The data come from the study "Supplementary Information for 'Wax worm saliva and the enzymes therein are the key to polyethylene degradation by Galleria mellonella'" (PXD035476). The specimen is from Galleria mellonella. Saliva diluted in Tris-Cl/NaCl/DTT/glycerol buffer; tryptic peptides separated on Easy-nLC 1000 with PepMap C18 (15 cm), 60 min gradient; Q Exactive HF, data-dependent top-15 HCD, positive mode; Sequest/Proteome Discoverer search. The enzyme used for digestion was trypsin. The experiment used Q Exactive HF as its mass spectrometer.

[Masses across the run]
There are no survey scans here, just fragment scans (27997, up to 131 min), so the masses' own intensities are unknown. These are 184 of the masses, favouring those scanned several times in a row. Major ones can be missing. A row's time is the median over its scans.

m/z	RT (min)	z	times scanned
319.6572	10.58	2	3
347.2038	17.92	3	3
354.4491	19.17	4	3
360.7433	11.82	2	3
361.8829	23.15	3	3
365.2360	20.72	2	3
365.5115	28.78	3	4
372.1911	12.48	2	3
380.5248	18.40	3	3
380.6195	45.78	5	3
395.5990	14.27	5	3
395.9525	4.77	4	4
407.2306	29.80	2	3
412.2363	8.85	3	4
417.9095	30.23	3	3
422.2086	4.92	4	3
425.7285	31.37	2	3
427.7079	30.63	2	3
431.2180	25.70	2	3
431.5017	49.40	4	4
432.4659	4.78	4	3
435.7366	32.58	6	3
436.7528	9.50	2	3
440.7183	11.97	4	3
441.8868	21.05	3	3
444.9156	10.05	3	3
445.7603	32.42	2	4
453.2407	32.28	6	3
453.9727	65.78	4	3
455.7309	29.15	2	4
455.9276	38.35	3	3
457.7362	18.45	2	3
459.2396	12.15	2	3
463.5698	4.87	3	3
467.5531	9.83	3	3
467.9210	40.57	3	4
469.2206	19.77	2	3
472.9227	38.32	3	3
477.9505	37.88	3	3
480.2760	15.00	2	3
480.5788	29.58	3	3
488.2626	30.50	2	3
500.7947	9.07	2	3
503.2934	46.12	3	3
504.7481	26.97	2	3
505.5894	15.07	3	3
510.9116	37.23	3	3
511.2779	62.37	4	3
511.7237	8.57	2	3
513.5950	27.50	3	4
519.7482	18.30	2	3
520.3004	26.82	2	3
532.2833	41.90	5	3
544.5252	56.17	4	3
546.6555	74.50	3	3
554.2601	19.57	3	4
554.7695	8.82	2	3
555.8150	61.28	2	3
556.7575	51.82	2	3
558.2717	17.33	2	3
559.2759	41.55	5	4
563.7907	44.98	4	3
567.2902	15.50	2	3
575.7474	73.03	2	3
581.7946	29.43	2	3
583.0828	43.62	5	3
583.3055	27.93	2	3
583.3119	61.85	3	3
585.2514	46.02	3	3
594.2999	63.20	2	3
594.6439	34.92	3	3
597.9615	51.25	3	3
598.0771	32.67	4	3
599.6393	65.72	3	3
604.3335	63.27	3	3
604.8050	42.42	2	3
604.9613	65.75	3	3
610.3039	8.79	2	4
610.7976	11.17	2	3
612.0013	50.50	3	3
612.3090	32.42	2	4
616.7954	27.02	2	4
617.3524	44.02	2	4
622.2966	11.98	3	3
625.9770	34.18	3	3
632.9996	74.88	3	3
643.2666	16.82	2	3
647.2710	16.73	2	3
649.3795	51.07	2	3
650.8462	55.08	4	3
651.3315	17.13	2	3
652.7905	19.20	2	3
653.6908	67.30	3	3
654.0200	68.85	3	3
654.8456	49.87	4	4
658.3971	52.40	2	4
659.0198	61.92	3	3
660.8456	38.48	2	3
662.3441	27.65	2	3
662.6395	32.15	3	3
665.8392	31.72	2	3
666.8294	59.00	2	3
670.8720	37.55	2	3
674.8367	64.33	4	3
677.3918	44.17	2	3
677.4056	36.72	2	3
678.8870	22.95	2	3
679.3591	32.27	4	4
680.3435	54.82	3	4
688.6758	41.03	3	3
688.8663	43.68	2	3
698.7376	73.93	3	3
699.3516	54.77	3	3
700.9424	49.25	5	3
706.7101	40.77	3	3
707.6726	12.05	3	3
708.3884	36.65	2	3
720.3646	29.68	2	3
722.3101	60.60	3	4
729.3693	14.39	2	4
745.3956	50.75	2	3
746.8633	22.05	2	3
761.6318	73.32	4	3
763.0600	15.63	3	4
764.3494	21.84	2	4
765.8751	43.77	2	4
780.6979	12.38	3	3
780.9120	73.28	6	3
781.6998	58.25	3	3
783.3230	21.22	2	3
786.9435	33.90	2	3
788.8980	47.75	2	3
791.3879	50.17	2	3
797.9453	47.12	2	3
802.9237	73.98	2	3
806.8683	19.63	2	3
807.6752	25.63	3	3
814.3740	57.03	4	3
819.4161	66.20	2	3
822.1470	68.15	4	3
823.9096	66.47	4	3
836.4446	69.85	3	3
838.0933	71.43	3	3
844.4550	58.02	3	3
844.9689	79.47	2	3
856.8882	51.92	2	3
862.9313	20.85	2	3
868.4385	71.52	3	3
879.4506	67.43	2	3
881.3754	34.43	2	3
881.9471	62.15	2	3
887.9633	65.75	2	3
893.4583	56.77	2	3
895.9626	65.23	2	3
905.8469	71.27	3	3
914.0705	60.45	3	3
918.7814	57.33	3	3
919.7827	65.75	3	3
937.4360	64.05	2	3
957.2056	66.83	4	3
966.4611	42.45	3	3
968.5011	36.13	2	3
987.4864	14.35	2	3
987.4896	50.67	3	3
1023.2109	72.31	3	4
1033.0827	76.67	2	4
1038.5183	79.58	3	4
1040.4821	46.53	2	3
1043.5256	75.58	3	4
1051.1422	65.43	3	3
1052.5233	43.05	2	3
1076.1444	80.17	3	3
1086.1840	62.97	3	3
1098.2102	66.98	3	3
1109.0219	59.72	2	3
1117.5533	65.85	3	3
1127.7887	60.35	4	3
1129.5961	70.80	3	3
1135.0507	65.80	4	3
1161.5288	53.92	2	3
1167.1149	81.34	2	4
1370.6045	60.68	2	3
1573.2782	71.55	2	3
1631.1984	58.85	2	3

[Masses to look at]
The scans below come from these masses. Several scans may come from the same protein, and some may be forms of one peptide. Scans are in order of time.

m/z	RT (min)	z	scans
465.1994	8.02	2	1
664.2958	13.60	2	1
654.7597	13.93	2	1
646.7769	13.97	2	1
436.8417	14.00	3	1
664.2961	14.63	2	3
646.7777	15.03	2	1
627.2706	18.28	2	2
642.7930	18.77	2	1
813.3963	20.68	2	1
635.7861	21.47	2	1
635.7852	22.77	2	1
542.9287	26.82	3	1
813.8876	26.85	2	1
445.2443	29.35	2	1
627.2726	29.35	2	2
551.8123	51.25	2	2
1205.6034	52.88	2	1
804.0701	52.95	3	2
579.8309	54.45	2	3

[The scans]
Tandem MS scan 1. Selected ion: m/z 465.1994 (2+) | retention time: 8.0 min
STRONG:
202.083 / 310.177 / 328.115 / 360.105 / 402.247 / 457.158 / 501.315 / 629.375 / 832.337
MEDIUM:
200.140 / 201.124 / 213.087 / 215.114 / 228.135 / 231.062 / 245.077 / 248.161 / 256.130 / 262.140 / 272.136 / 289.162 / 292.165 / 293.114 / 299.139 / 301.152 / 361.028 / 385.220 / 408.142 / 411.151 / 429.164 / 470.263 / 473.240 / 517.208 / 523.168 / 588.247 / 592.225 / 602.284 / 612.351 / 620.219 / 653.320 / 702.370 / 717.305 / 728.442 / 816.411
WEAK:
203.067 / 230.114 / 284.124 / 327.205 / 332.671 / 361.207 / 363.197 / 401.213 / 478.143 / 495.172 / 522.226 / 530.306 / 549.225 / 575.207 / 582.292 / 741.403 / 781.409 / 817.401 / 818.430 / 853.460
Best candidate: PDDEYYK (prob. 98%)
Fragment matches:
y(2)+	310.177
y(3)+	473.240
y(4)+	602.284
y(5)+	717.305
y(6)+	832.337
b(2)+	213.087
b(3)+	328.115
b(4)+	457.158
b(5)+	620.219
y(2)-H2O+	292.165
a(4)+	429.164
a(5)+	592.225
internal DDE	360.105
internal DEY	408.142
internal DDEY	523.168

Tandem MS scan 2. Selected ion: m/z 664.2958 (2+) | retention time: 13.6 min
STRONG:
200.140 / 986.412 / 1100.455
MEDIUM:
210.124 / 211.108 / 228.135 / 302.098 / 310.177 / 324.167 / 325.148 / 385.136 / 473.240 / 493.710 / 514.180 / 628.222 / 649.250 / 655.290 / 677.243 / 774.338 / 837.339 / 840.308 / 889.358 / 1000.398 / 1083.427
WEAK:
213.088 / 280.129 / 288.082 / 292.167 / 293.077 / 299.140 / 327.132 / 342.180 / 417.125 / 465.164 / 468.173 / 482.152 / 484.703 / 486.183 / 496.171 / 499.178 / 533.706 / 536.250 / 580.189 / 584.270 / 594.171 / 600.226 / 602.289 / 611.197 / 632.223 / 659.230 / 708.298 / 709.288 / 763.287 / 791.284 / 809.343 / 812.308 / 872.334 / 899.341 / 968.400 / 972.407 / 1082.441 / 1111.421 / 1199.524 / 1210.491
Compared with scan 1, the neutral mass is about 398.19 Da heavier. Shared peaks include scan 1's y(2)+, y(3)+ and y(4)+.
Best candidate: QVNPDD(cam)EYYK (prob. 75%)
Fragment matches:
y(2)+	310.177
y(3)+	473.240
y(4)+	602.289
y(5)+	774.338
y(6)+	889.358
y(7)+	986.412
y(7)++	493.710
y(8)+	1100.455
y(9)+	1199.524
b(2)+	228.135
b(3)+	342.180
y(2)-H2O+	292.167
y(4)-H2O+	584.270
y(6)-NH3+	872.334
y(7)-H2O+	968.400
y(7)-H2O++	484.703
y(8)-H2O+	1082.441
y(8)-NH3+	1083.427
b(2)-H2O+	210.124
b(2)-NH3+	211.108
b(3)-H2O+	324.167
b(3)-NH3+	325.148
b(5)-H2O+	536.250
b(6)-H2O+	708.298
b(7)-H2O+	837.339
b(8)-H2O+	1000.398
a(2)+	200.140
p-H2O++	655.290
internal PD	213.088
internal DD(cam)	288.082
internal YY-CO	299.140
internal D(cam)E	302.098
internal YY	327.132
internal PDD(cam)	385.136
internal DD(cam)E	417.125
internal D(cam)EY	465.164
internal NPDD(cam)	499.178
internal PDD(cam)E	514.180
internal DD(cam)EY	580.189
internal D(cam)EYY	628.222
internal PDD(cam)EY	677.243
internal PDD(cam)EYY	840.308

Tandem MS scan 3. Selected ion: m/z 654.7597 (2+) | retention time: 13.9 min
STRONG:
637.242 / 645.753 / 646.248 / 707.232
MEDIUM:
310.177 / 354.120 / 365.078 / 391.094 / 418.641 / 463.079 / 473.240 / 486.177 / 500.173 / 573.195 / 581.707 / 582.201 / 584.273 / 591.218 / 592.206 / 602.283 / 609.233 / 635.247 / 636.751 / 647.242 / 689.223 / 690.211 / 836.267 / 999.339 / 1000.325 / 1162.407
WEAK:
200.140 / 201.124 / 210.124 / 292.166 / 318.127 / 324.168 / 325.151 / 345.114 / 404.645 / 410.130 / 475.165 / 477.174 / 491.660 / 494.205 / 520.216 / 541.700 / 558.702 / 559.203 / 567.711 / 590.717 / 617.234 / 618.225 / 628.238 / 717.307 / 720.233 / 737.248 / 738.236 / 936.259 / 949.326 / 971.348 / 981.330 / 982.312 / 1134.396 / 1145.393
Compared with scan 1, the neutral mass is about 379.12 Da heavier. The peaks in common include that scan's y(2)+, y(3)+, y(4)+ and y(5)+. Moved by the same mass: scan 1's b(2)+ to 592.206 (b(5)+ here), b(3)+ to 707.232 (b(6)+ here), b(4)+ to 836.267 (b(7)+ here), b(5)+ to 999.339 (b(8)+ here).
Best candidate: QVNPDDEYYK plus a calcium ion in place of two protons (+37.947 Da), site not determined (prob. 90%)
Fragment matches:
y(2)+	310.177
y(3)+	473.240
y(4)+	602.283
y(5)+	717.307
b(5)+	592.206
b(6)+	707.232
b(7)+	836.267
b(8)+	999.339
b(9)+	1162.407
y(2)-H2O+	292.166
y(4)-H2O+	584.273
y(7)-H2O+	949.326
y(7)-H2O++	475.165
b(2)-H2O+	210.124
b(3)-H2O+	324.168
b(3)-NH3+	325.151
b(6)-H2O+	689.223
b(6)-NH3+	690.211
b(8)-H2O+	981.330
b(8)-NH3+	982.312
a(2)+	200.140
a(8)+	971.348
p-H2O++	645.753
p-NH3++	646.248
internal NPD(ca)	365.078

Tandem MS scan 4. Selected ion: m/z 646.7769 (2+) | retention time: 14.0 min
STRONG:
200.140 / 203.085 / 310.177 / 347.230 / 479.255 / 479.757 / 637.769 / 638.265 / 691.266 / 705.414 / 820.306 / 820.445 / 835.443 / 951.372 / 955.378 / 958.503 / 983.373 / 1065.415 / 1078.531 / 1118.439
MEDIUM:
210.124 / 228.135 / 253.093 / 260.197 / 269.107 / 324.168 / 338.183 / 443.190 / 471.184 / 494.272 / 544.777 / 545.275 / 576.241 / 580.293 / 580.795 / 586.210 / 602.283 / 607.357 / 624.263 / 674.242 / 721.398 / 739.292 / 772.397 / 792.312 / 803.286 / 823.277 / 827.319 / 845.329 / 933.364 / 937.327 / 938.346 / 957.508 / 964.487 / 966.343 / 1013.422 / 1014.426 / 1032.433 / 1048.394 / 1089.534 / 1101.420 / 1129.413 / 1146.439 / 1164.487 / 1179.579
Relative to scan 3, the neutral mass is about 15.97 Da lighter. The peaks in common include that scan's y(2)+ and y(4)+. Shifted by that mass: that scan's b(5)+ to 576.241, b(6)+ to 691.266, b(7)+ to 820.306, b(8)+ to 983.373, b(9)+ to 1146.439.
Best candidate: QVNPDDEYYK with a sodium ion in place of a proton (+21.982 Da) (unlocalised) (prob. 90%)
Fragment matches:
y(2)+	310.177
y(4)+	602.283
y(7)+	951.372
y(8)+	1065.415
y(9)+	1164.487
b(2)+	228.135
b(5)+	576.241
b(6)+	691.266
b(7)+	820.306
b(8)+	983.373
b(9)+	1146.439
y(7)-H2O+	933.364
y(8)-NH3+	1048.394
b(2)-H2O+	210.124
b(3)-H2O+	324.168
b(6)-NH3+	674.242
b(7)-NH3+	803.286
b(8)-NH3+	966.343
b(9)-NH3+	1129.413
a(2)+	200.140
a(7)+	792.312
a(8)+	955.378
a(9)+	1118.439
p-H2O++	637.769
p-NH3++	638.265

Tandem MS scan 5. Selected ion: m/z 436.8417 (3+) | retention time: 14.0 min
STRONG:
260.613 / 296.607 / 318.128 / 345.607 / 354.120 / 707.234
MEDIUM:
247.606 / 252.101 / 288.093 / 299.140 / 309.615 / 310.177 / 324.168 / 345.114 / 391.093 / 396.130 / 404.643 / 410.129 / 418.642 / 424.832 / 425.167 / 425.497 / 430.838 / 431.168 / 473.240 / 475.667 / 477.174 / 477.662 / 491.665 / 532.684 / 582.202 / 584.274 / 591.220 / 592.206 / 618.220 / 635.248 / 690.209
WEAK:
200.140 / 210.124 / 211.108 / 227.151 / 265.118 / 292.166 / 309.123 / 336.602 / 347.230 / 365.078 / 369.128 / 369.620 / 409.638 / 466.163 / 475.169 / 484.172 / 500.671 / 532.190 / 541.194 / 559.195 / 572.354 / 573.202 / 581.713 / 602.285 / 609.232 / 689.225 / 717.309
Same neutral mass as scan 3, at another charge and at about the same time. Shared peaks include that scan's b(5)+, b(6)+, y(2)+, y(3)+, y(4)+ and y(5)+.
Best candidate: QVNPDDEYYK with a calcium ion in place of two protons (+37.947 Da) (unlocalised) (prob. 90%)
Fragment matches:
y(2)+	310.177
y(3)+	473.240
y(4)+	602.285
y(5)+	717.309
y(7)++	484.172
y(8)++	541.194
b(5)+	592.206
b(6)+	707.234
y(2)-H2O+	292.166
y(4)-H2O+	584.274
y(7)-H2O++	475.169
y(8)-H2O++	532.190
y(8)-NH3++	532.684
b(2)-H2O+	210.124
b(2)-NH3+	211.108
b(3)-H2O+	324.168
b(6)-H2O+	689.225
b(6)-NH3+	690.209
a(2)+	200.140
p-H2O+++	430.838
p-NH3+++	431.168
internal NPD(ca)	365.078

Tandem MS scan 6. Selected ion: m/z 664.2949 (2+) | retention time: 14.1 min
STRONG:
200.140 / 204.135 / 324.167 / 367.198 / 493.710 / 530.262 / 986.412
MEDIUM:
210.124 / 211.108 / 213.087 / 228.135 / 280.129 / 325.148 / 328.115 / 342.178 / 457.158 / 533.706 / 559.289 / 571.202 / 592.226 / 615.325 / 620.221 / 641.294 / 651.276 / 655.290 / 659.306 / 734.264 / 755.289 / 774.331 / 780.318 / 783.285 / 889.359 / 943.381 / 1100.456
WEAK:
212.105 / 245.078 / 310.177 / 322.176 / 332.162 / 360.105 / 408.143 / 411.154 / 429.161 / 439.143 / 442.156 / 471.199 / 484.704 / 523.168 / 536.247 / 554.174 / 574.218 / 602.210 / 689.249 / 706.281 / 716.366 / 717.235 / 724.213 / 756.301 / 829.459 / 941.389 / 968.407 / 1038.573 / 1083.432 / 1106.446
Best candidate: unassigned

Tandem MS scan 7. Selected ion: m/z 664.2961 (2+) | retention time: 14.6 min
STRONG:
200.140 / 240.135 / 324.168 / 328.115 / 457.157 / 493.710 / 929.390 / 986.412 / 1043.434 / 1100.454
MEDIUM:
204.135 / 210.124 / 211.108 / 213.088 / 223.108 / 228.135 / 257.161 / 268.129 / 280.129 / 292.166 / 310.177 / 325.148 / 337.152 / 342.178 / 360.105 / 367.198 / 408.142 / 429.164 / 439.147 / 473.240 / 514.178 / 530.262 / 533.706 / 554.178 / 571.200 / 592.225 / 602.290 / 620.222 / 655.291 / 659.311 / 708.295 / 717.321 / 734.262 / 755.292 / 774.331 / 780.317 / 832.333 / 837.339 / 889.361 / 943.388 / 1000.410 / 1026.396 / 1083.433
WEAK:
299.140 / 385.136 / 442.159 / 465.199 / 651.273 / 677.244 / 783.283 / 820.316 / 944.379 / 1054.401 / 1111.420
Best candidate: QVNPDDE(cam)YYK (prob. 25%) or QVNPDD(cam)EYYK (prob. 25%) or QVNPDDEYYK(cam) (prob. 15%) or QVNPD(cam)DEYYK (prob. 5%)
Fragment matches (top candidate):
y(2)+	310.177
y(3)+	473.240
y(4)+	659.311
y(5)+	774.331
y(6)+	889.361
y(7)+	986.412
y(7)++	493.710
y(8)+	1100.454
b(2)+	228.135
b(3)+	342.178
y(2)-H2O+	292.166
y(8)-NH3+	1083.433
b(2)-H2O+	210.124
b(2)-NH3+	211.108
b(3)-H2O+	324.168
b(3)-NH3+	325.148
b(6)-H2O+	651.273
b(7)-H2O+	837.339
b(8)-H2O+	1000.410
a(2)+	200.140
p-H2O++	655.291
internal PD	213.088
internal PDD	328.115
internal NPDD	442.159
internal PDDE(cam)	514.178
internal PDDE(cam)Y	677.244

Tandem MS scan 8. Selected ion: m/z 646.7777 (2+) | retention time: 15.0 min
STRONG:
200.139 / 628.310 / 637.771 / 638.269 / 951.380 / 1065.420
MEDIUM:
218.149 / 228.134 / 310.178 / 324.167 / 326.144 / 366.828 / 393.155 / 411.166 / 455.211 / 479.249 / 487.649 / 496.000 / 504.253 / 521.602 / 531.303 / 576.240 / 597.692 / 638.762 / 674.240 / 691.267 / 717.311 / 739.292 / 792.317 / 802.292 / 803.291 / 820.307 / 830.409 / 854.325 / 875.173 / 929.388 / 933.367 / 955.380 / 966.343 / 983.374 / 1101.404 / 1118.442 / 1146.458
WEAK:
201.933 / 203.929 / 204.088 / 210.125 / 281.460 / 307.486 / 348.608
Same precursor as scan 4. Shared peaks include scan 4's b(5)+, b(6)+, b(7)+, b(8)+, b(9)+, y(2)+, y(7)+ and y(8)+.
Best candidate: QVNPDDEYYK with a sodium ion in place of a proton (+21.982 Da); the site is not settled (prob. 90%)
Fragment matches:
y(2)+	310.178
y(5)+	717.311
y(6)+	854.325
y(7)+	951.380
y(8)+	1065.420
b(2)+	228.134
b(5)+	576.240
b(6)+	691.267
b(7)+	820.307
b(8)+	983.374
b(9)+	1146.458
y(7)-H2O+	933.367
b(2)-H2O+	210.125
b(3)-H2O+	324.167
b(6)-NH3+	674.240
b(7)-H2O+	802.292
b(7)-NH3+	803.291
b(8)-NH3+	966.343
a(2)+	200.139
a(7)+	792.317
a(8)+	955.380
a(9)+	1118.442
p-H2O++	637.771
p-NH3++	638.269

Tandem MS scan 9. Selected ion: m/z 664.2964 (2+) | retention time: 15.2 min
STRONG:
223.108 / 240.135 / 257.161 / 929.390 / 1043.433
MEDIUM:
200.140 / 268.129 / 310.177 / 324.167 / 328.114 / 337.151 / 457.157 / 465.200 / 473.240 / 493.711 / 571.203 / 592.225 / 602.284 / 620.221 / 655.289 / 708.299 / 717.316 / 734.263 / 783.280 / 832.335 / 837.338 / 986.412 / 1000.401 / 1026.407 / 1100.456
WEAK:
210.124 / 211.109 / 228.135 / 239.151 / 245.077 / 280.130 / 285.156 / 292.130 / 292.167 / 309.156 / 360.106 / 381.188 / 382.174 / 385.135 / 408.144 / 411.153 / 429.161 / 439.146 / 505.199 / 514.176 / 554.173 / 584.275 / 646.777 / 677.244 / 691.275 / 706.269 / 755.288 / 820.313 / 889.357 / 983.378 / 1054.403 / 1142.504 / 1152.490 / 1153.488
Compared with scan 3, this peptide measures about 19.07 Da heavier. Recurring here: that scan's y(2)+, y(3)+, y(4)+ and y(5)+.
Best candidate: (cam)-QVNPDDEYYK (prob. 65%)
Fragment matches:
y(2)+	310.177
y(3)+	473.240
y(4)+	602.284
y(5)+	717.316
y(6)+	832.335
y(7)+	929.390
y(7)++	465.200
y(8)+	1043.433
y(9)+	1142.504
b(2)+	285.156
y(2)-H2O+	292.167
y(4)-H2O+	584.275
y(8)-NH3+	1026.407
b(2)-NH3+	268.129
b(3)-H2O+	381.188
b(3)-NH3+	382.174
b(6)-H2O+	708.299
b(7)-H2O+	837.338
b(8)-H2O+	1000.401
a(2)+	257.161
p-H2O++	655.289
internal DE	245.077
internal PDD	328.114
internal DDE	360.106
internal DEY	408.144
internal PDDE	457.157
internal DEYY	571.203
internal PDDEY	620.221
internal PDDEYY	783.280

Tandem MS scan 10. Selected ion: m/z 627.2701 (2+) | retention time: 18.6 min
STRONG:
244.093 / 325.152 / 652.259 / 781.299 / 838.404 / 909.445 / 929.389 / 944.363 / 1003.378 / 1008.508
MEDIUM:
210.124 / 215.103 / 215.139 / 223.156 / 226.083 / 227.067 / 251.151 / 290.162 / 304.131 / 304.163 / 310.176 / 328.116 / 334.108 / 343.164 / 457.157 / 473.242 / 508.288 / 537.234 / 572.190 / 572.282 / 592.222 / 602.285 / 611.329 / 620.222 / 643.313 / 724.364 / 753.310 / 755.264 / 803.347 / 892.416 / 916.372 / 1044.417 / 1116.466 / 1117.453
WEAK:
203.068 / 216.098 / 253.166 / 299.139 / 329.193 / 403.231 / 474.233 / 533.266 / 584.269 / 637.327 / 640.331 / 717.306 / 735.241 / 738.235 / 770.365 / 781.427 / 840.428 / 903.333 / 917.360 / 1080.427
Compared with scan 4, the neutral mass is about 39.01 Da lighter. Recurring here: that scan's y(2)+ and y(4)+. Shifted by that mass: scan 4's b(5)+ to 537.234, b(6)+ to 652.259, b(7)+ to 781.299, b(8)+ to 944.363.
Best candidate: (pyro)-QVNPDDEYYK (prob. 99%)
Fragment matches:
y(2)+	310.176
y(3)+	473.242
y(4)+	602.285
y(5)+	717.306
y(7)+	929.389
b(3)+	325.152
b(5)+	537.234
b(6)+	652.259
b(7)+	781.299
b(8)+	944.363
y(4)-H2O+	584.269
a(7)+	753.310
a(8)+	916.372
internal PDD	328.116
internal PDDE	457.157
internal PDDEY	620.222
Looks chimeric with: DQVANSSFVER, charge 2, m/z 626.31; its peaks: b(2)+ 244.093, y(2)+ 304.163, b(3)+ 343.164, y(3)+ 403.231, y(5)+ 637.327, y(6)+ 724.364, y(7)+ 838.404, y(8)+ 909.445, y(9)+ 1008.508

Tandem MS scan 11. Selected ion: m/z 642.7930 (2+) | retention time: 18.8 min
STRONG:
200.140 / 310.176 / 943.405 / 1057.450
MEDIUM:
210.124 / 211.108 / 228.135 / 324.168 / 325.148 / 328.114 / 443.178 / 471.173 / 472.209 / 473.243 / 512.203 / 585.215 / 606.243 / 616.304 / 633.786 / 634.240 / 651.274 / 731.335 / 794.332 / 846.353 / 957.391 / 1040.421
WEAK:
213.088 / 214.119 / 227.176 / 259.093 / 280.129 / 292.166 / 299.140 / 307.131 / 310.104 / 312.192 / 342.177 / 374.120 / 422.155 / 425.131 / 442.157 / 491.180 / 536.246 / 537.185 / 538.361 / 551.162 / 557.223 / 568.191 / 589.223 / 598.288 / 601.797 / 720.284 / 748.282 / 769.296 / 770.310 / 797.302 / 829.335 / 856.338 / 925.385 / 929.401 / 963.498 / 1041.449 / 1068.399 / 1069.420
Compared with scan 4, this peptide measures about 7.97 Da lighter. Recurring here: scan 4's b(2)+ and y(2)+. Moved by the same mass: that scan's y(7)+ to 943.405, y(8)+ to 1057.450.
Best candidate: QVNPDDE(me)YYK (prob. 90%)
Fragment matches:
y(2)+	310.176
y(3)+	473.243
y(4)+	616.304
y(5)+	731.335
y(6)+	846.353
y(7)+	943.405
y(7)++	472.209
y(8)+	1057.450
b(2)+	228.135
b(3)+	342.177
y(2)-H2O+	292.166
y(4)-H2O+	598.288
y(6)-NH3+	829.335
y(7)-H2O+	925.385
y(8)-NH3+	1040.421
b(2)-H2O+	210.124
b(2)-NH3+	211.108
b(3)-H2O+	324.168
b(3)-NH3+	325.148
b(5)-H2O+	536.246
b(6)-H2O+	651.274
b(7)-H2O+	794.332
b(8)-H2O+	957.391
a(2)+	200.140
p-H2O++	633.786
internal PD	213.088
internal VN	214.119
internal DE(me)	259.093
internal E(me)Y	307.131
internal PDD	328.114
internal DDE(me)	374.120
internal DE(me)Y	422.155
internal NPDD	442.157
internal PDDE(me)	471.173
internal DDE(me)Y	537.185
internal PDDE(me)Y	634.240
internal PDDE(me)YY	797.302

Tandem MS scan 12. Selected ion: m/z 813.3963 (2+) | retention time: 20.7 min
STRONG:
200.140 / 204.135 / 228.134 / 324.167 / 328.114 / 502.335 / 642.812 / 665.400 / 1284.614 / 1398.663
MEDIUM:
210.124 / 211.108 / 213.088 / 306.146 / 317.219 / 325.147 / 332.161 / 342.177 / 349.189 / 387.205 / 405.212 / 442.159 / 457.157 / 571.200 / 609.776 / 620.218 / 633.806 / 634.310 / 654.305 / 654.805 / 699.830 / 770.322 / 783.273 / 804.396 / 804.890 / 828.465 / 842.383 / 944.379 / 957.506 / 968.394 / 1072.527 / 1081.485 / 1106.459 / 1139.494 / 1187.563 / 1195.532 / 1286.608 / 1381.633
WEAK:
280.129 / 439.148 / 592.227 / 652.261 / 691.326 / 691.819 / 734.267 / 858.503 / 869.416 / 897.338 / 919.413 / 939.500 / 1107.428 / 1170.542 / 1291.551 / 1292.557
Against scan 8, this peptide measures about 333.24 Da heavier. Recurring here: that scan's b(2)+. Moved by the same mass: that scan's y(6)+ to 1187.563 (y(9)+ here), y(7)+ to 1284.614 (y(10)+ here), y(8)+ to 1398.663 (y(11)+ here).
Best candidate: QVNPDDEYYK(cam)IGK (prob. 90%)
Fragment matches:
y(2)+	204.135
y(3)+	317.219
y(4)+	502.335
y(5)+	665.400
y(6)+	828.465
y(7)+	957.506
y(8)+	1072.527
y(9)+	1187.563
y(10)+	1284.614
y(10)++	642.812
y(11)+	1398.663
y(11)++	699.830
b(2)+	228.134
b(3)+	342.177
y(7)-H2O+	939.500
y(9)-NH3+	1170.542
y(10)-H2O++	633.806
y(11)-NH3+	1381.633
y(11)-NH3++	691.326
b(2)-H2O+	210.124
b(2)-NH3+	211.108
b(3)-H2O+	324.167
b(3)-NH3+	325.147
b(6)-NH3+	652.261
b(9)-H2O+	1106.459
b(9)-NH3+	1107.428
b(10)-H2O+	1291.551
b(10)-NH3+	1292.557
a(2)+	200.140
p-H2O++	804.396
p-NH3++	804.890
internal PD	213.088
internal PDD	328.114
internal YK(cam)	349.189
internal NPDD	442.159
internal PDDE	457.157
internal PDDEY	620.218
y(10)-H2O++ M+1	634.310

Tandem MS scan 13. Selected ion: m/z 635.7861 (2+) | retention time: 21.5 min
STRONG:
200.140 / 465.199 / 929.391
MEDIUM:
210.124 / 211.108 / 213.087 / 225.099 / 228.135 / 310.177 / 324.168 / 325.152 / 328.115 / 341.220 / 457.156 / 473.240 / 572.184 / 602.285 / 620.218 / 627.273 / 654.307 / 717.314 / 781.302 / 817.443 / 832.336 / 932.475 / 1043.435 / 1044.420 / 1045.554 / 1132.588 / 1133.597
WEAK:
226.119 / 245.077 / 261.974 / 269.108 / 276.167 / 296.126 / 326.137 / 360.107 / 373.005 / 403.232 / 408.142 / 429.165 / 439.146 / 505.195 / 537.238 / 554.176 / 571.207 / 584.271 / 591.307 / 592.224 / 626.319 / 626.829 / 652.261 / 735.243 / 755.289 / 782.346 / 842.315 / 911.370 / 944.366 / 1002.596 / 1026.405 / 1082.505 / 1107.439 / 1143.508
Against scan 11, the neutral mass is about 14.01 Da lighter. Shared peaks include scan 11's b(2)+, y(2)+ and y(3)+. Shifted by that mass, divided by the ion's charge: scan 11's y(4)+ to 602.285, y(5)+ to 717.314, y(6)+ to 832.336, y(7)+ to 929.391, y(7)++ to 465.199.
Best candidate: QVNPDDEYYK (prob. 99%)
Fragment matches:
y(2)+	310.177
y(3)+	473.240
y(4)+	602.285
y(5)+	717.314
y(6)+	832.336
y(7)+	929.391
y(7)++	465.199
y(8)+	1043.435
b(2)+	228.135
y(4)-H2O+	584.271
y(8)-NH3+	1026.405
b(2)-H2O+	210.124
b(2)-NH3+	211.108
b(3)-H2O+	324.168
b(3)-NH3+	325.152
b(6)-NH3+	652.261
b(7)-NH3+	781.302
b(8)-NH3+	944.366
b(9)-NH3+	1107.439
a(2)+	200.140
p-NH3++	627.273
internal PD	213.087
internal DE	245.077
internal PDD	328.115
internal DDE	360.107
internal DEY	408.142
internal PDDE	457.156
internal DEYY	571.207
internal PDDEY	620.218

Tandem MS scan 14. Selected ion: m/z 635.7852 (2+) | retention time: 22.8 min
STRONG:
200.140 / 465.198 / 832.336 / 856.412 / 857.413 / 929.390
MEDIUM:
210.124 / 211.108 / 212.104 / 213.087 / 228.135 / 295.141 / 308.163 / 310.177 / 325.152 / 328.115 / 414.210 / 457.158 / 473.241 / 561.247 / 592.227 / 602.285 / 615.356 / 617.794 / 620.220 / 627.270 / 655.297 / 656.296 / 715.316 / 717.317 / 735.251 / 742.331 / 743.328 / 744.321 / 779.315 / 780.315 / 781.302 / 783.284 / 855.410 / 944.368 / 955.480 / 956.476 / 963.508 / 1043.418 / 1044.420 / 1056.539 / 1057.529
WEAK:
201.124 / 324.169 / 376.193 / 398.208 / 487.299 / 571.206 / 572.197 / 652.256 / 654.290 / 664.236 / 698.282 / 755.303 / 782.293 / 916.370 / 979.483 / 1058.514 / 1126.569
The same precursor as scan 13. Recurring here: that scan's b(2)+, y(2)+, y(3)+, y(4)+, y(5)+, y(6)+, y(7)+ and y(7)++.
Best candidate: QVNPDDEYYK (prob. 99%)
Fragment matches:
y(2)+	310.177
y(3)+	473.241
y(4)+	602.285
y(5)+	717.317
y(6)+	832.336
y(7)+	929.390
y(7)++	465.198
b(2)+	228.135
b(2)-H2O+	210.124
b(2)-NH3+	211.108
b(3)-H2O+	324.169
b(3)-NH3+	325.152
b(6)-NH3+	652.256
b(7)-H2O+	780.315
b(7)-NH3+	781.302
b(8)-NH3+	944.368
a(2)+	200.140
p-NH3++	627.270
internal NP	212.104
internal PD	213.087
internal PDD	328.115
internal PDDE	457.158
internal DEYY	571.206
internal PDDEY	620.220
internal PDDEYY	783.284

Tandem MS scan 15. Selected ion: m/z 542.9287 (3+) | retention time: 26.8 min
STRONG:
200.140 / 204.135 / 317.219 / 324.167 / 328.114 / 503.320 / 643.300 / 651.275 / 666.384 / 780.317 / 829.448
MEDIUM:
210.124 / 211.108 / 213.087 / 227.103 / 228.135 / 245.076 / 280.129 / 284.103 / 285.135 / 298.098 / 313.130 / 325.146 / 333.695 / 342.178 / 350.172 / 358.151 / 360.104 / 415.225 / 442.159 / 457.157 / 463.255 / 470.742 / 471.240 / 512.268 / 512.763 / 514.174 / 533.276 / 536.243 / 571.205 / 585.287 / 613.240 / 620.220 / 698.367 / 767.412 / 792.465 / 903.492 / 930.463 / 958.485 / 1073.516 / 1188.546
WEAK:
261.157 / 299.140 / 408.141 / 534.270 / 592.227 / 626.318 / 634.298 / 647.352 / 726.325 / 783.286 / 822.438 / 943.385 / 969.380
Relative to scan 12, the neutral mass is about 0.99 Da heavier. The peaks in common include that scan's b(2)+, b(3)+, y(2)+ and y(3)+. Moved by the same mass: that scan's y(4)+ to 503.320, y(5)+ to 666.384, y(6)+ to 829.448, y(7)+ to 958.485, y(8)+ to 1073.516.
Best candidate: QVNPDDEYYK(cm)IGK (prob. 75%)
Fragment matches:
y(2)+	204.135
y(3)+	317.219
y(4)+	503.320
y(5)+	666.384
y(5)++	333.695
y(6)+	829.448
y(6)++	415.225
y(7)+	958.485
y(8)+	1073.516
y(9)+	1188.546
y(10)++	643.300
b(2)+	228.135
b(3)+	342.178
y(7)-H2O++	470.742
y(7)-NH3++	471.240
y(10)-H2O++	634.298
b(2)-H2O+	210.124
b(2)-NH3+	211.108
b(3)-H2O+	324.167
b(5)-H2O+	536.243
b(6)-H2O+	651.275
b(7)-H2O+	780.317
b(8)-H2O+	943.385
a(2)+	200.140
internal PD	213.087
internal DE	245.076
internal PDD	328.114
internal YK(cm)	350.172
internal DDE	360.104
internal DEY	408.141
internal NPDD	442.159
internal PDDE	457.157
internal YK(cm)I	463.255
internal DEYY	571.205
internal PDDEY	620.220
internal YYK(cm)I	626.318
internal PDDEYY	783.286

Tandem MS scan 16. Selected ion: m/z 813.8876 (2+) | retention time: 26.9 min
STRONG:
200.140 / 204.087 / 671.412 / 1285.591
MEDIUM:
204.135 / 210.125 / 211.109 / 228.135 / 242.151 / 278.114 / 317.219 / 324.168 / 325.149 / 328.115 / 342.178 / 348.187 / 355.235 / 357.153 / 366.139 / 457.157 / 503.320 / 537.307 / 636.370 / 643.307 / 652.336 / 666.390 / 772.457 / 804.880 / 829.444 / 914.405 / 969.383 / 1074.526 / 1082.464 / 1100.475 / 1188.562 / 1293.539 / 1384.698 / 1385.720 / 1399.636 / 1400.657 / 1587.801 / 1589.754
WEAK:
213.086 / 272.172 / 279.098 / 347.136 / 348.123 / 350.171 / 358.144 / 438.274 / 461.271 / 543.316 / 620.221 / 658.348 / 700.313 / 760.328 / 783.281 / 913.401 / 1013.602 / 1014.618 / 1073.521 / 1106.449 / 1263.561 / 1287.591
Against scan 12, the neutral mass is about 0.98 Da heavier. Recurring here: that scan's b(2)+, b(3)+, y(2)+ and y(3)+. Shifted by that mass: scan 12's y(4)+ to 503.320, y(5)+ to 666.390, y(6)+ to 829.444, y(8)+ to 1073.521, y(9)+ to 1188.562.
Best candidate: QVNPDDEYYK(cm)IGK (prob. 75%)
Fragment matches:
y(2)+	204.135
y(3)+	317.219
y(4)+	503.320
y(5)+	666.390
y(6)+	829.444
y(8)+	1073.521
y(9)+	1188.562
y(10)+	1285.591
y(10)++	643.307
y(11)+	1399.636
y(11)++	700.313
b(2)+	228.135
b(3)+	342.178
b(2)-H2O+	210.125
b(2)-NH3+	211.109
b(3)-H2O+	324.168
b(3)-NH3+	325.149
b(9)-H2O+	1106.449
b(10)-NH3+	1293.539
a(2)+	200.140
p-H2O++	804.880
internal PDD	328.115
internal PDDE	457.157
internal PDDEY	620.221
internal PDDEYY	783.281
y(8)+ M+1	1074.526

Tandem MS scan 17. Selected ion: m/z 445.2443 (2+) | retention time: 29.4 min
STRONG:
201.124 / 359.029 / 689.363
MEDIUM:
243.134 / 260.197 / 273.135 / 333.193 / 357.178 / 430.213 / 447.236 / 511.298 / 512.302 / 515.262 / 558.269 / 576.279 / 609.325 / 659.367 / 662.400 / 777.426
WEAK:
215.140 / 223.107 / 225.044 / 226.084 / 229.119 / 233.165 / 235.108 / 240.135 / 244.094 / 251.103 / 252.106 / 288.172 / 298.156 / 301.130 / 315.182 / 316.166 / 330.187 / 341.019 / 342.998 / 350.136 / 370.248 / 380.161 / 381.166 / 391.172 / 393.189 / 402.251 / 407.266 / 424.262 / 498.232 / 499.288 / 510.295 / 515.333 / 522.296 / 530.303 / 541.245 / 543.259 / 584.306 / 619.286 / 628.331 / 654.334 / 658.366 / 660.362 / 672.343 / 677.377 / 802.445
Best candidate: SLLENWK (prob. 99%)
Fragment matches:
y(2)+	333.193
y(3)+	447.236
y(4)+	576.279
y(5)+	689.363
y(6)+	802.445
b(2)+	201.124
y(2)-H2O+	315.182
y(2)-NH3+	316.166
y(3)-NH3+	430.213
y(4)-H2O+	558.269
y(5)-NH3+	672.343
internal LE-CO	215.140
internal EN-H2O	226.084
internal LE	243.134
internal EN	244.094
internal NW-CO	273.135
internal NW	301.130
internal LEN	357.178
internal LENW	543.259

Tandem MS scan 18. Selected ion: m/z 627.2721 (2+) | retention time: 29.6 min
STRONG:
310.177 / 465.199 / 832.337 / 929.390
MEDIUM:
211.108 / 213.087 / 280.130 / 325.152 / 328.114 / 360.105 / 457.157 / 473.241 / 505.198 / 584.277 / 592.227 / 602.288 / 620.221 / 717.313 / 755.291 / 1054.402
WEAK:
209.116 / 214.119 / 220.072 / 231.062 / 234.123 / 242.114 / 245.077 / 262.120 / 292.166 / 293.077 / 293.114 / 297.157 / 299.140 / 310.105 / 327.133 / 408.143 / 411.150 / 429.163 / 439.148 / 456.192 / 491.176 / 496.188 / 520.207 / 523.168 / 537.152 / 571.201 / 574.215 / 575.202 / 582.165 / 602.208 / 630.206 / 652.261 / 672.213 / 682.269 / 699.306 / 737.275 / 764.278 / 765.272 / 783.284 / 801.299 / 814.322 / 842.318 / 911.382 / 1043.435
The same precursor as scan 10, but 11 min later. Recurring here: scan 10's b(3)+, b(6)+, y(2)+, y(3)+, y(4)+, y(5)+ and y(7)+.
Best candidate: (pyro)-QVNPDDEYYK (prob. 99%)
Fragment matches:
y(2)+	310.177
y(3)+	473.241
y(4)+	602.288
y(5)+	717.313
y(6)+	832.337
y(7)+	929.390
y(7)++	465.199
y(8)+	1043.435
b(2)+	211.108
b(3)+	325.152
b(6)+	652.261
y(2)-H2O+	292.166
y(4)-H2O+	584.277
y(5)-H2O+	699.306
y(6)-H2O+	814.322
y(7)-H2O+	911.382
y(7)-H2O++	456.192
b(5)-NH3+	520.207
b(7)-NH3+	764.278
a(3)+	297.157
internal PD	213.087
internal VN	214.119
internal DD	231.062
internal DE	245.077
internal EY	293.114
internal YY-CO	299.140
internal YY	327.133
internal PDD	328.114
internal DDE	360.105
internal DEY	408.143
internal PDDE	457.157
internal DDEY	523.168
internal DEYY	571.201
internal PDDEY	620.221
internal PDDEYY	783.284

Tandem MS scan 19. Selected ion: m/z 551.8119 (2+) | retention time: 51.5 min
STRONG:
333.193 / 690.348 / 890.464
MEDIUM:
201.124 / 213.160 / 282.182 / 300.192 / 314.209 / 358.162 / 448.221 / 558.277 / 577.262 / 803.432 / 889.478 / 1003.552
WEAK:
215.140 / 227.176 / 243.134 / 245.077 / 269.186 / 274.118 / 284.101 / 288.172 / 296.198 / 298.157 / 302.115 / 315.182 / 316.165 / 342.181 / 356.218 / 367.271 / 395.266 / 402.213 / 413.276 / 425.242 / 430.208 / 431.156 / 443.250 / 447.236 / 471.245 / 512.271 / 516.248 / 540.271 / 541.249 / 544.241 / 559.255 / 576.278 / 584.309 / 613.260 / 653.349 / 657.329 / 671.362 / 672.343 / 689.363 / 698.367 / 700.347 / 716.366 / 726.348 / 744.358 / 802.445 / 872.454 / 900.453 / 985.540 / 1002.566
Best candidate: VLSLLEN(deam)WK (prob. 99%)
Fragment matches:
y(2)+	333.193
y(3)+	448.221
y(4)+	577.262
y(5)+	690.348
y(6)+	803.432
y(7)+	890.464
y(8)+	1003.552
b(2)+	213.160
b(3)+	300.192
b(4)+	413.276
y(2)-H2O+	315.182
y(2)-NH3+	316.165
y(3)-H2O+	430.208
y(4)-H2O+	559.255
y(5)-H2O+	672.343
y(7)-H2O+	872.454
y(8)-H2O+	985.540
b(3)-H2O+	282.182
b(4)-H2O+	395.266
internal LS	201.124
internal LE-CO	215.140
internal LL	227.176
internal LE	243.134
internal EN(deam)	245.077
internal N(deam)W-CO	274.118
internal LSL-H2O	296.198
internal N(deam)W	302.115
internal LSL	314.209
internal LLE	356.218
internal LEN(deam)	358.162
internal EN(deam)W	431.156
internal SLLE	443.250
internal LLEN(deam)	471.245
internal LEN(deam)W	544.241

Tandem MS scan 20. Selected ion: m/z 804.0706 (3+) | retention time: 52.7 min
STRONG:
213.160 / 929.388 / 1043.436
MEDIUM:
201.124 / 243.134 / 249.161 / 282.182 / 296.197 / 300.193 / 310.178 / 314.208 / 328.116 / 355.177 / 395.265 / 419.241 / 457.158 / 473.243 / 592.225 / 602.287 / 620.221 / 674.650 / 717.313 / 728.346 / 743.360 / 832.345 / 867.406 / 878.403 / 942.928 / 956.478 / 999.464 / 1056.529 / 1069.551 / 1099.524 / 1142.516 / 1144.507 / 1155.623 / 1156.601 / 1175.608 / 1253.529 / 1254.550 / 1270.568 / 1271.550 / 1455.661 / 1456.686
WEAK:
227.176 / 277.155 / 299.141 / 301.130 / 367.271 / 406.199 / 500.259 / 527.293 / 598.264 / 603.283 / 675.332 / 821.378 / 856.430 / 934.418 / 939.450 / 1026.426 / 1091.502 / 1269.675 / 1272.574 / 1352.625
Relative to scan 13, this peptide measures about 1139.63 Da heavier. Shared peaks include that scan's y(2)+, y(3)+, y(4)+, y(5)+, y(6)+, y(7)+ and y(8)+.
Best candidate: VLSLLENWK(cam)QVNPDDEYYK (prob. 90%)
Fragment matches:
y(2)+	310.178
y(3)+	473.243
y(4)+	602.287
y(5)+	717.313
y(6)+	832.345
y(7)+	929.388
y(8)+	1043.436
y(9)+	1142.516
y(10)+	1270.568
y(11)+	1455.661
y(11)++	728.346
y(12)++	821.378
y(13)++	878.403
y(14)++	942.928
y(15)++	999.464
y(17)++	1099.524
b(2)+	213.160
b(3)+	300.193
y(10)-NH3+	1253.529
y(14)-NH3++	934.418
b(3)-H2O+	282.182
b(4)-H2O+	395.265
internal LS	201.124
internal LL	227.176
internal LE	243.134
internal LSL-H2O	296.197
internal NW	301.130
internal LSL	314.208
internal PDD	328.116
internal PDDE	457.158
internal K(cam)QVN	527.293
internal PDDEY	620.221

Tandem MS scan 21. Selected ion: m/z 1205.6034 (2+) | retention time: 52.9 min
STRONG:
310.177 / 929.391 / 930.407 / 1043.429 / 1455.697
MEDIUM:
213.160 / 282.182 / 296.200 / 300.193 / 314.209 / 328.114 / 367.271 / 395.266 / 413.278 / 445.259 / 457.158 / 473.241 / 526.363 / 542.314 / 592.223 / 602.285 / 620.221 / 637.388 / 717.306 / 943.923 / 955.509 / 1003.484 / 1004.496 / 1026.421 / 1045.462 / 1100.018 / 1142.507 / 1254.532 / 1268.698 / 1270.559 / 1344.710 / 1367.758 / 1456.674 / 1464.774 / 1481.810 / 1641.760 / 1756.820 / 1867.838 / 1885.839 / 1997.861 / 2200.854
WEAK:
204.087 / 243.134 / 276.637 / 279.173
Same neutral mass as scan 20, in a different charge state and at about the same time. Shared peaks include scan 20's y(2)+, y(3)+, y(4)+, y(5)+, y(7)+, y(8)+, y(9)+ and y(10)+.
Best candidate: VLSLLENWK(cam)QVNPDDEYYK (prob. 75%)
Fragment matches:
y(2)+	310.177
y(3)+	473.241
y(4)+	602.285
y(5)+	717.306
y(7)+	929.391
y(8)+	1043.429
y(9)+	1142.507
y(10)+	1270.559
y(11)+	1455.697
y(12)+	1641.760
b(2)+	213.160
b(3)+	300.193
b(4)+	413.278
b(5)+	526.363
b(10)+	1268.698
b(11)+	1367.758
b(12)+	1481.810
y(8)-NH3+	1026.421
y(14)-NH3+	1867.838
b(3)-H2O+	282.182
b(4)-H2O+	395.266
b(6)-H2O+	637.388
b(12)-NH3+	1464.774
internal LE	243.134
internal LSL-H2O	296.200
internal LSL	314.209
internal PDD	328.114
internal PDDE	457.158
internal PDDEY	620.221

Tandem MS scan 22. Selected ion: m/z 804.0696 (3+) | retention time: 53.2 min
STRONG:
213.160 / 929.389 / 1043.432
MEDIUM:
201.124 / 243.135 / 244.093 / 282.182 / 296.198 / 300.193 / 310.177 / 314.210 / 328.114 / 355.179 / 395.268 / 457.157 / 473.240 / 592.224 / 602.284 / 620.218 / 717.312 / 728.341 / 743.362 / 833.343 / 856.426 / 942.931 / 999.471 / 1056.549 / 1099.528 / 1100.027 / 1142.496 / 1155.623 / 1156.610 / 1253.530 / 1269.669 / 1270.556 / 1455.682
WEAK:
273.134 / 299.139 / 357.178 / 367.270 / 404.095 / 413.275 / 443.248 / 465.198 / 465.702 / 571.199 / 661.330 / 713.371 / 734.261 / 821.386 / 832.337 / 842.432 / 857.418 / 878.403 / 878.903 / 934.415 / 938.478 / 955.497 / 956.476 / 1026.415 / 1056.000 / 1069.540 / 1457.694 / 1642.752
Same precursor as scan 20. Recurring here: scan 20's y(10)+, y(11)+, y(11)++, y(12)++, y(13)++, y(14)++, y(15)++ and y(17)++.
Best candidate: VLSLLENWK(cam)QVNPDDEYYK (prob. 90%)
Fragment matches:
y(2)+	310.177
y(3)+	473.240
y(4)+	602.284
y(5)+	717.312
y(6)+	832.337
y(7)+	929.389
y(7)++	465.198
y(8)+	1043.432
y(9)+	1142.496
y(10)+	1270.556
y(11)+	1455.682
y(11)++	728.341
y(12)++	821.386
y(13)++	878.403
y(14)++	942.931
y(15)++	999.471
y(16)++	1056.000
y(17)++	1099.528
b(2)+	213.160
b(3)+	300.193
b(4)+	413.275
y(8)-NH3+	1026.415
y(10)-NH3+	1253.530
y(14)-NH3++	934.415
b(3)-H2O+	282.182
b(4)-H2O+	395.268
internal LS	201.124
internal LE	243.135
internal EN	244.093
internal LSL-H2O	296.198
internal LSL	314.210
internal PDD	328.114
internal LEN	357.178
internal SLLE	443.248
internal PDDE	457.157
internal PDDEY	620.218
y(7)++ M+1	465.702
y(13)++ M+1	878.903
y(17)++ M+1	1100.027

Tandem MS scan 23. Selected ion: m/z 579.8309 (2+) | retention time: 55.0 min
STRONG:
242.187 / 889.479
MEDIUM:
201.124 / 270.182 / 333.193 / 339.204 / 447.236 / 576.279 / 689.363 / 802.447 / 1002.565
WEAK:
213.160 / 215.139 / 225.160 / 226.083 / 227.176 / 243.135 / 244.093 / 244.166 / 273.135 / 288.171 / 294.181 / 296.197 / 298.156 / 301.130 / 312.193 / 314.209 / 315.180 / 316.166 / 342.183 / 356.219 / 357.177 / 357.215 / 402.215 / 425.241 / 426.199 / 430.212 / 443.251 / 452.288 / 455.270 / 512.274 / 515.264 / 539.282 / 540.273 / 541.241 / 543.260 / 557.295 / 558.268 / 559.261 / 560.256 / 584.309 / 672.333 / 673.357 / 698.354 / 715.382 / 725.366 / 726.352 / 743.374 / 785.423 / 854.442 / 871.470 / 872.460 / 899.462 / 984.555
Compared with scan 17, this peptide measures about 269.17 Da heavier. Shared peaks include scan 17's y(2)+, y(3)+, y(4)+, y(5)+ and y(6)+.
Best candidate: (cam)-VLSLLENWK (prob. 85%)
Fragment matches:
y(2)+	333.193
y(3)+	447.236
y(4)+	576.279
y(5)+	689.363
y(6)+	802.447
y(7)+	889.479
y(8)+	1002.565
b(2)+	270.182
b(3)+	357.215
y(2)-H2O+	315.180
y(2)-NH3+	316.166
y(3)-NH3+	430.212
y(4)-H2O+	558.268
y(5)-NH3+	672.333
y(6)-NH3+	785.423
y(7)-H2O+	871.470
y(7)-NH3+	872.460
y(8)-H2O+	984.555
b(3)-H2O+	339.204
b(4)-H2O+	452.288
a(2)+	242.187
internal LS	201.124
internal LE-CO	215.139
internal EN-H2O	226.083
internal LL	227.176
internal LE	243.135
internal EN	244.093
internal NW-CO	273.135
internal LSL-H2O	296.197
internal NW	301.130
internal LSL	314.209
internal LLE	356.219
internal LEN	357.177
internal SLLE	443.251
internal LENW	543.260

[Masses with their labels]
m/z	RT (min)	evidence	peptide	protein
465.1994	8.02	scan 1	PDDEYYK	LOC113516268
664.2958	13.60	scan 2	QVNPDD(cam)EYYK (uncertain)	LOC113516268, if the peptide is right
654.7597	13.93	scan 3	QVNPDDEYYK with a calcium ion in place of two protons (+37.947 Da) (unlocalised)	LOC113516268
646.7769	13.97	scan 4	QVNPDDEYYK and a sodium ion in place of a proton (+21.982 Da), position not fixed by the fragments	LOC113516268
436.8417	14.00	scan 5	QVNPDDEYYK plus a calcium ion in place of two protons (+37.947 Da), site not determined	LOC113516268
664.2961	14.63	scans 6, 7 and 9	(cam)-QVNPDDEYYK (uncertain)	LOC113516268, if the peptide is right
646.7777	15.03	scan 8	QVNPDDEYYK + a sodium ion in place of a proton (+21.982 Da) (site open)	LOC113516268
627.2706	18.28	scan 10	(pyro)-QVNPDDEYYK	LOC113516268
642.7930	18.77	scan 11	QVNPDDE(me)YYK	LOC113516268
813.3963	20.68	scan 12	QVNPDDEYYK(cam)IGK	LOC113516268
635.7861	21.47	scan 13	QVNPDDEYYK	LOC113516268
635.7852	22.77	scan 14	QVNPDDEYYK	LOC113516268
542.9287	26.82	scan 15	QVNPDDEYYK(cm)IGK (uncertain)	LOC113516268, if the peptide is right
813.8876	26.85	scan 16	QVNPDDEYYK(cm)IGK (uncertain)	LOC113516268, if the peptide is right
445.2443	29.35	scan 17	SLLENWK	LOC113516268
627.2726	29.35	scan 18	(pyro)-QVNPDDEYYK	LOC113516268
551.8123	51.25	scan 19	VLSLLEN(deam)WK	LOC113516268
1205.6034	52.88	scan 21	VLSLLENWK(cam)QVNPDDEYYK (uncertain)	LOC113516268, if the peptide is right
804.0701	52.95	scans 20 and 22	VLSLLENWK(cam)QVNPDDEYYK	LOC113516268
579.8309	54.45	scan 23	(cam)-VLSLLENWK	LOC113516268

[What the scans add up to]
- Scans 1, 3, 4, 5, 8, 10, 11, 12, 13, 14, 17, 18, 19, 20, 22 and 23: 6 peptides of Arylphorin (LOC113516268, Q24995). These scans cover residues 41-62 of its 702 residues. Scans 2, 7, 9, 15, 16 and 21 may belong here too.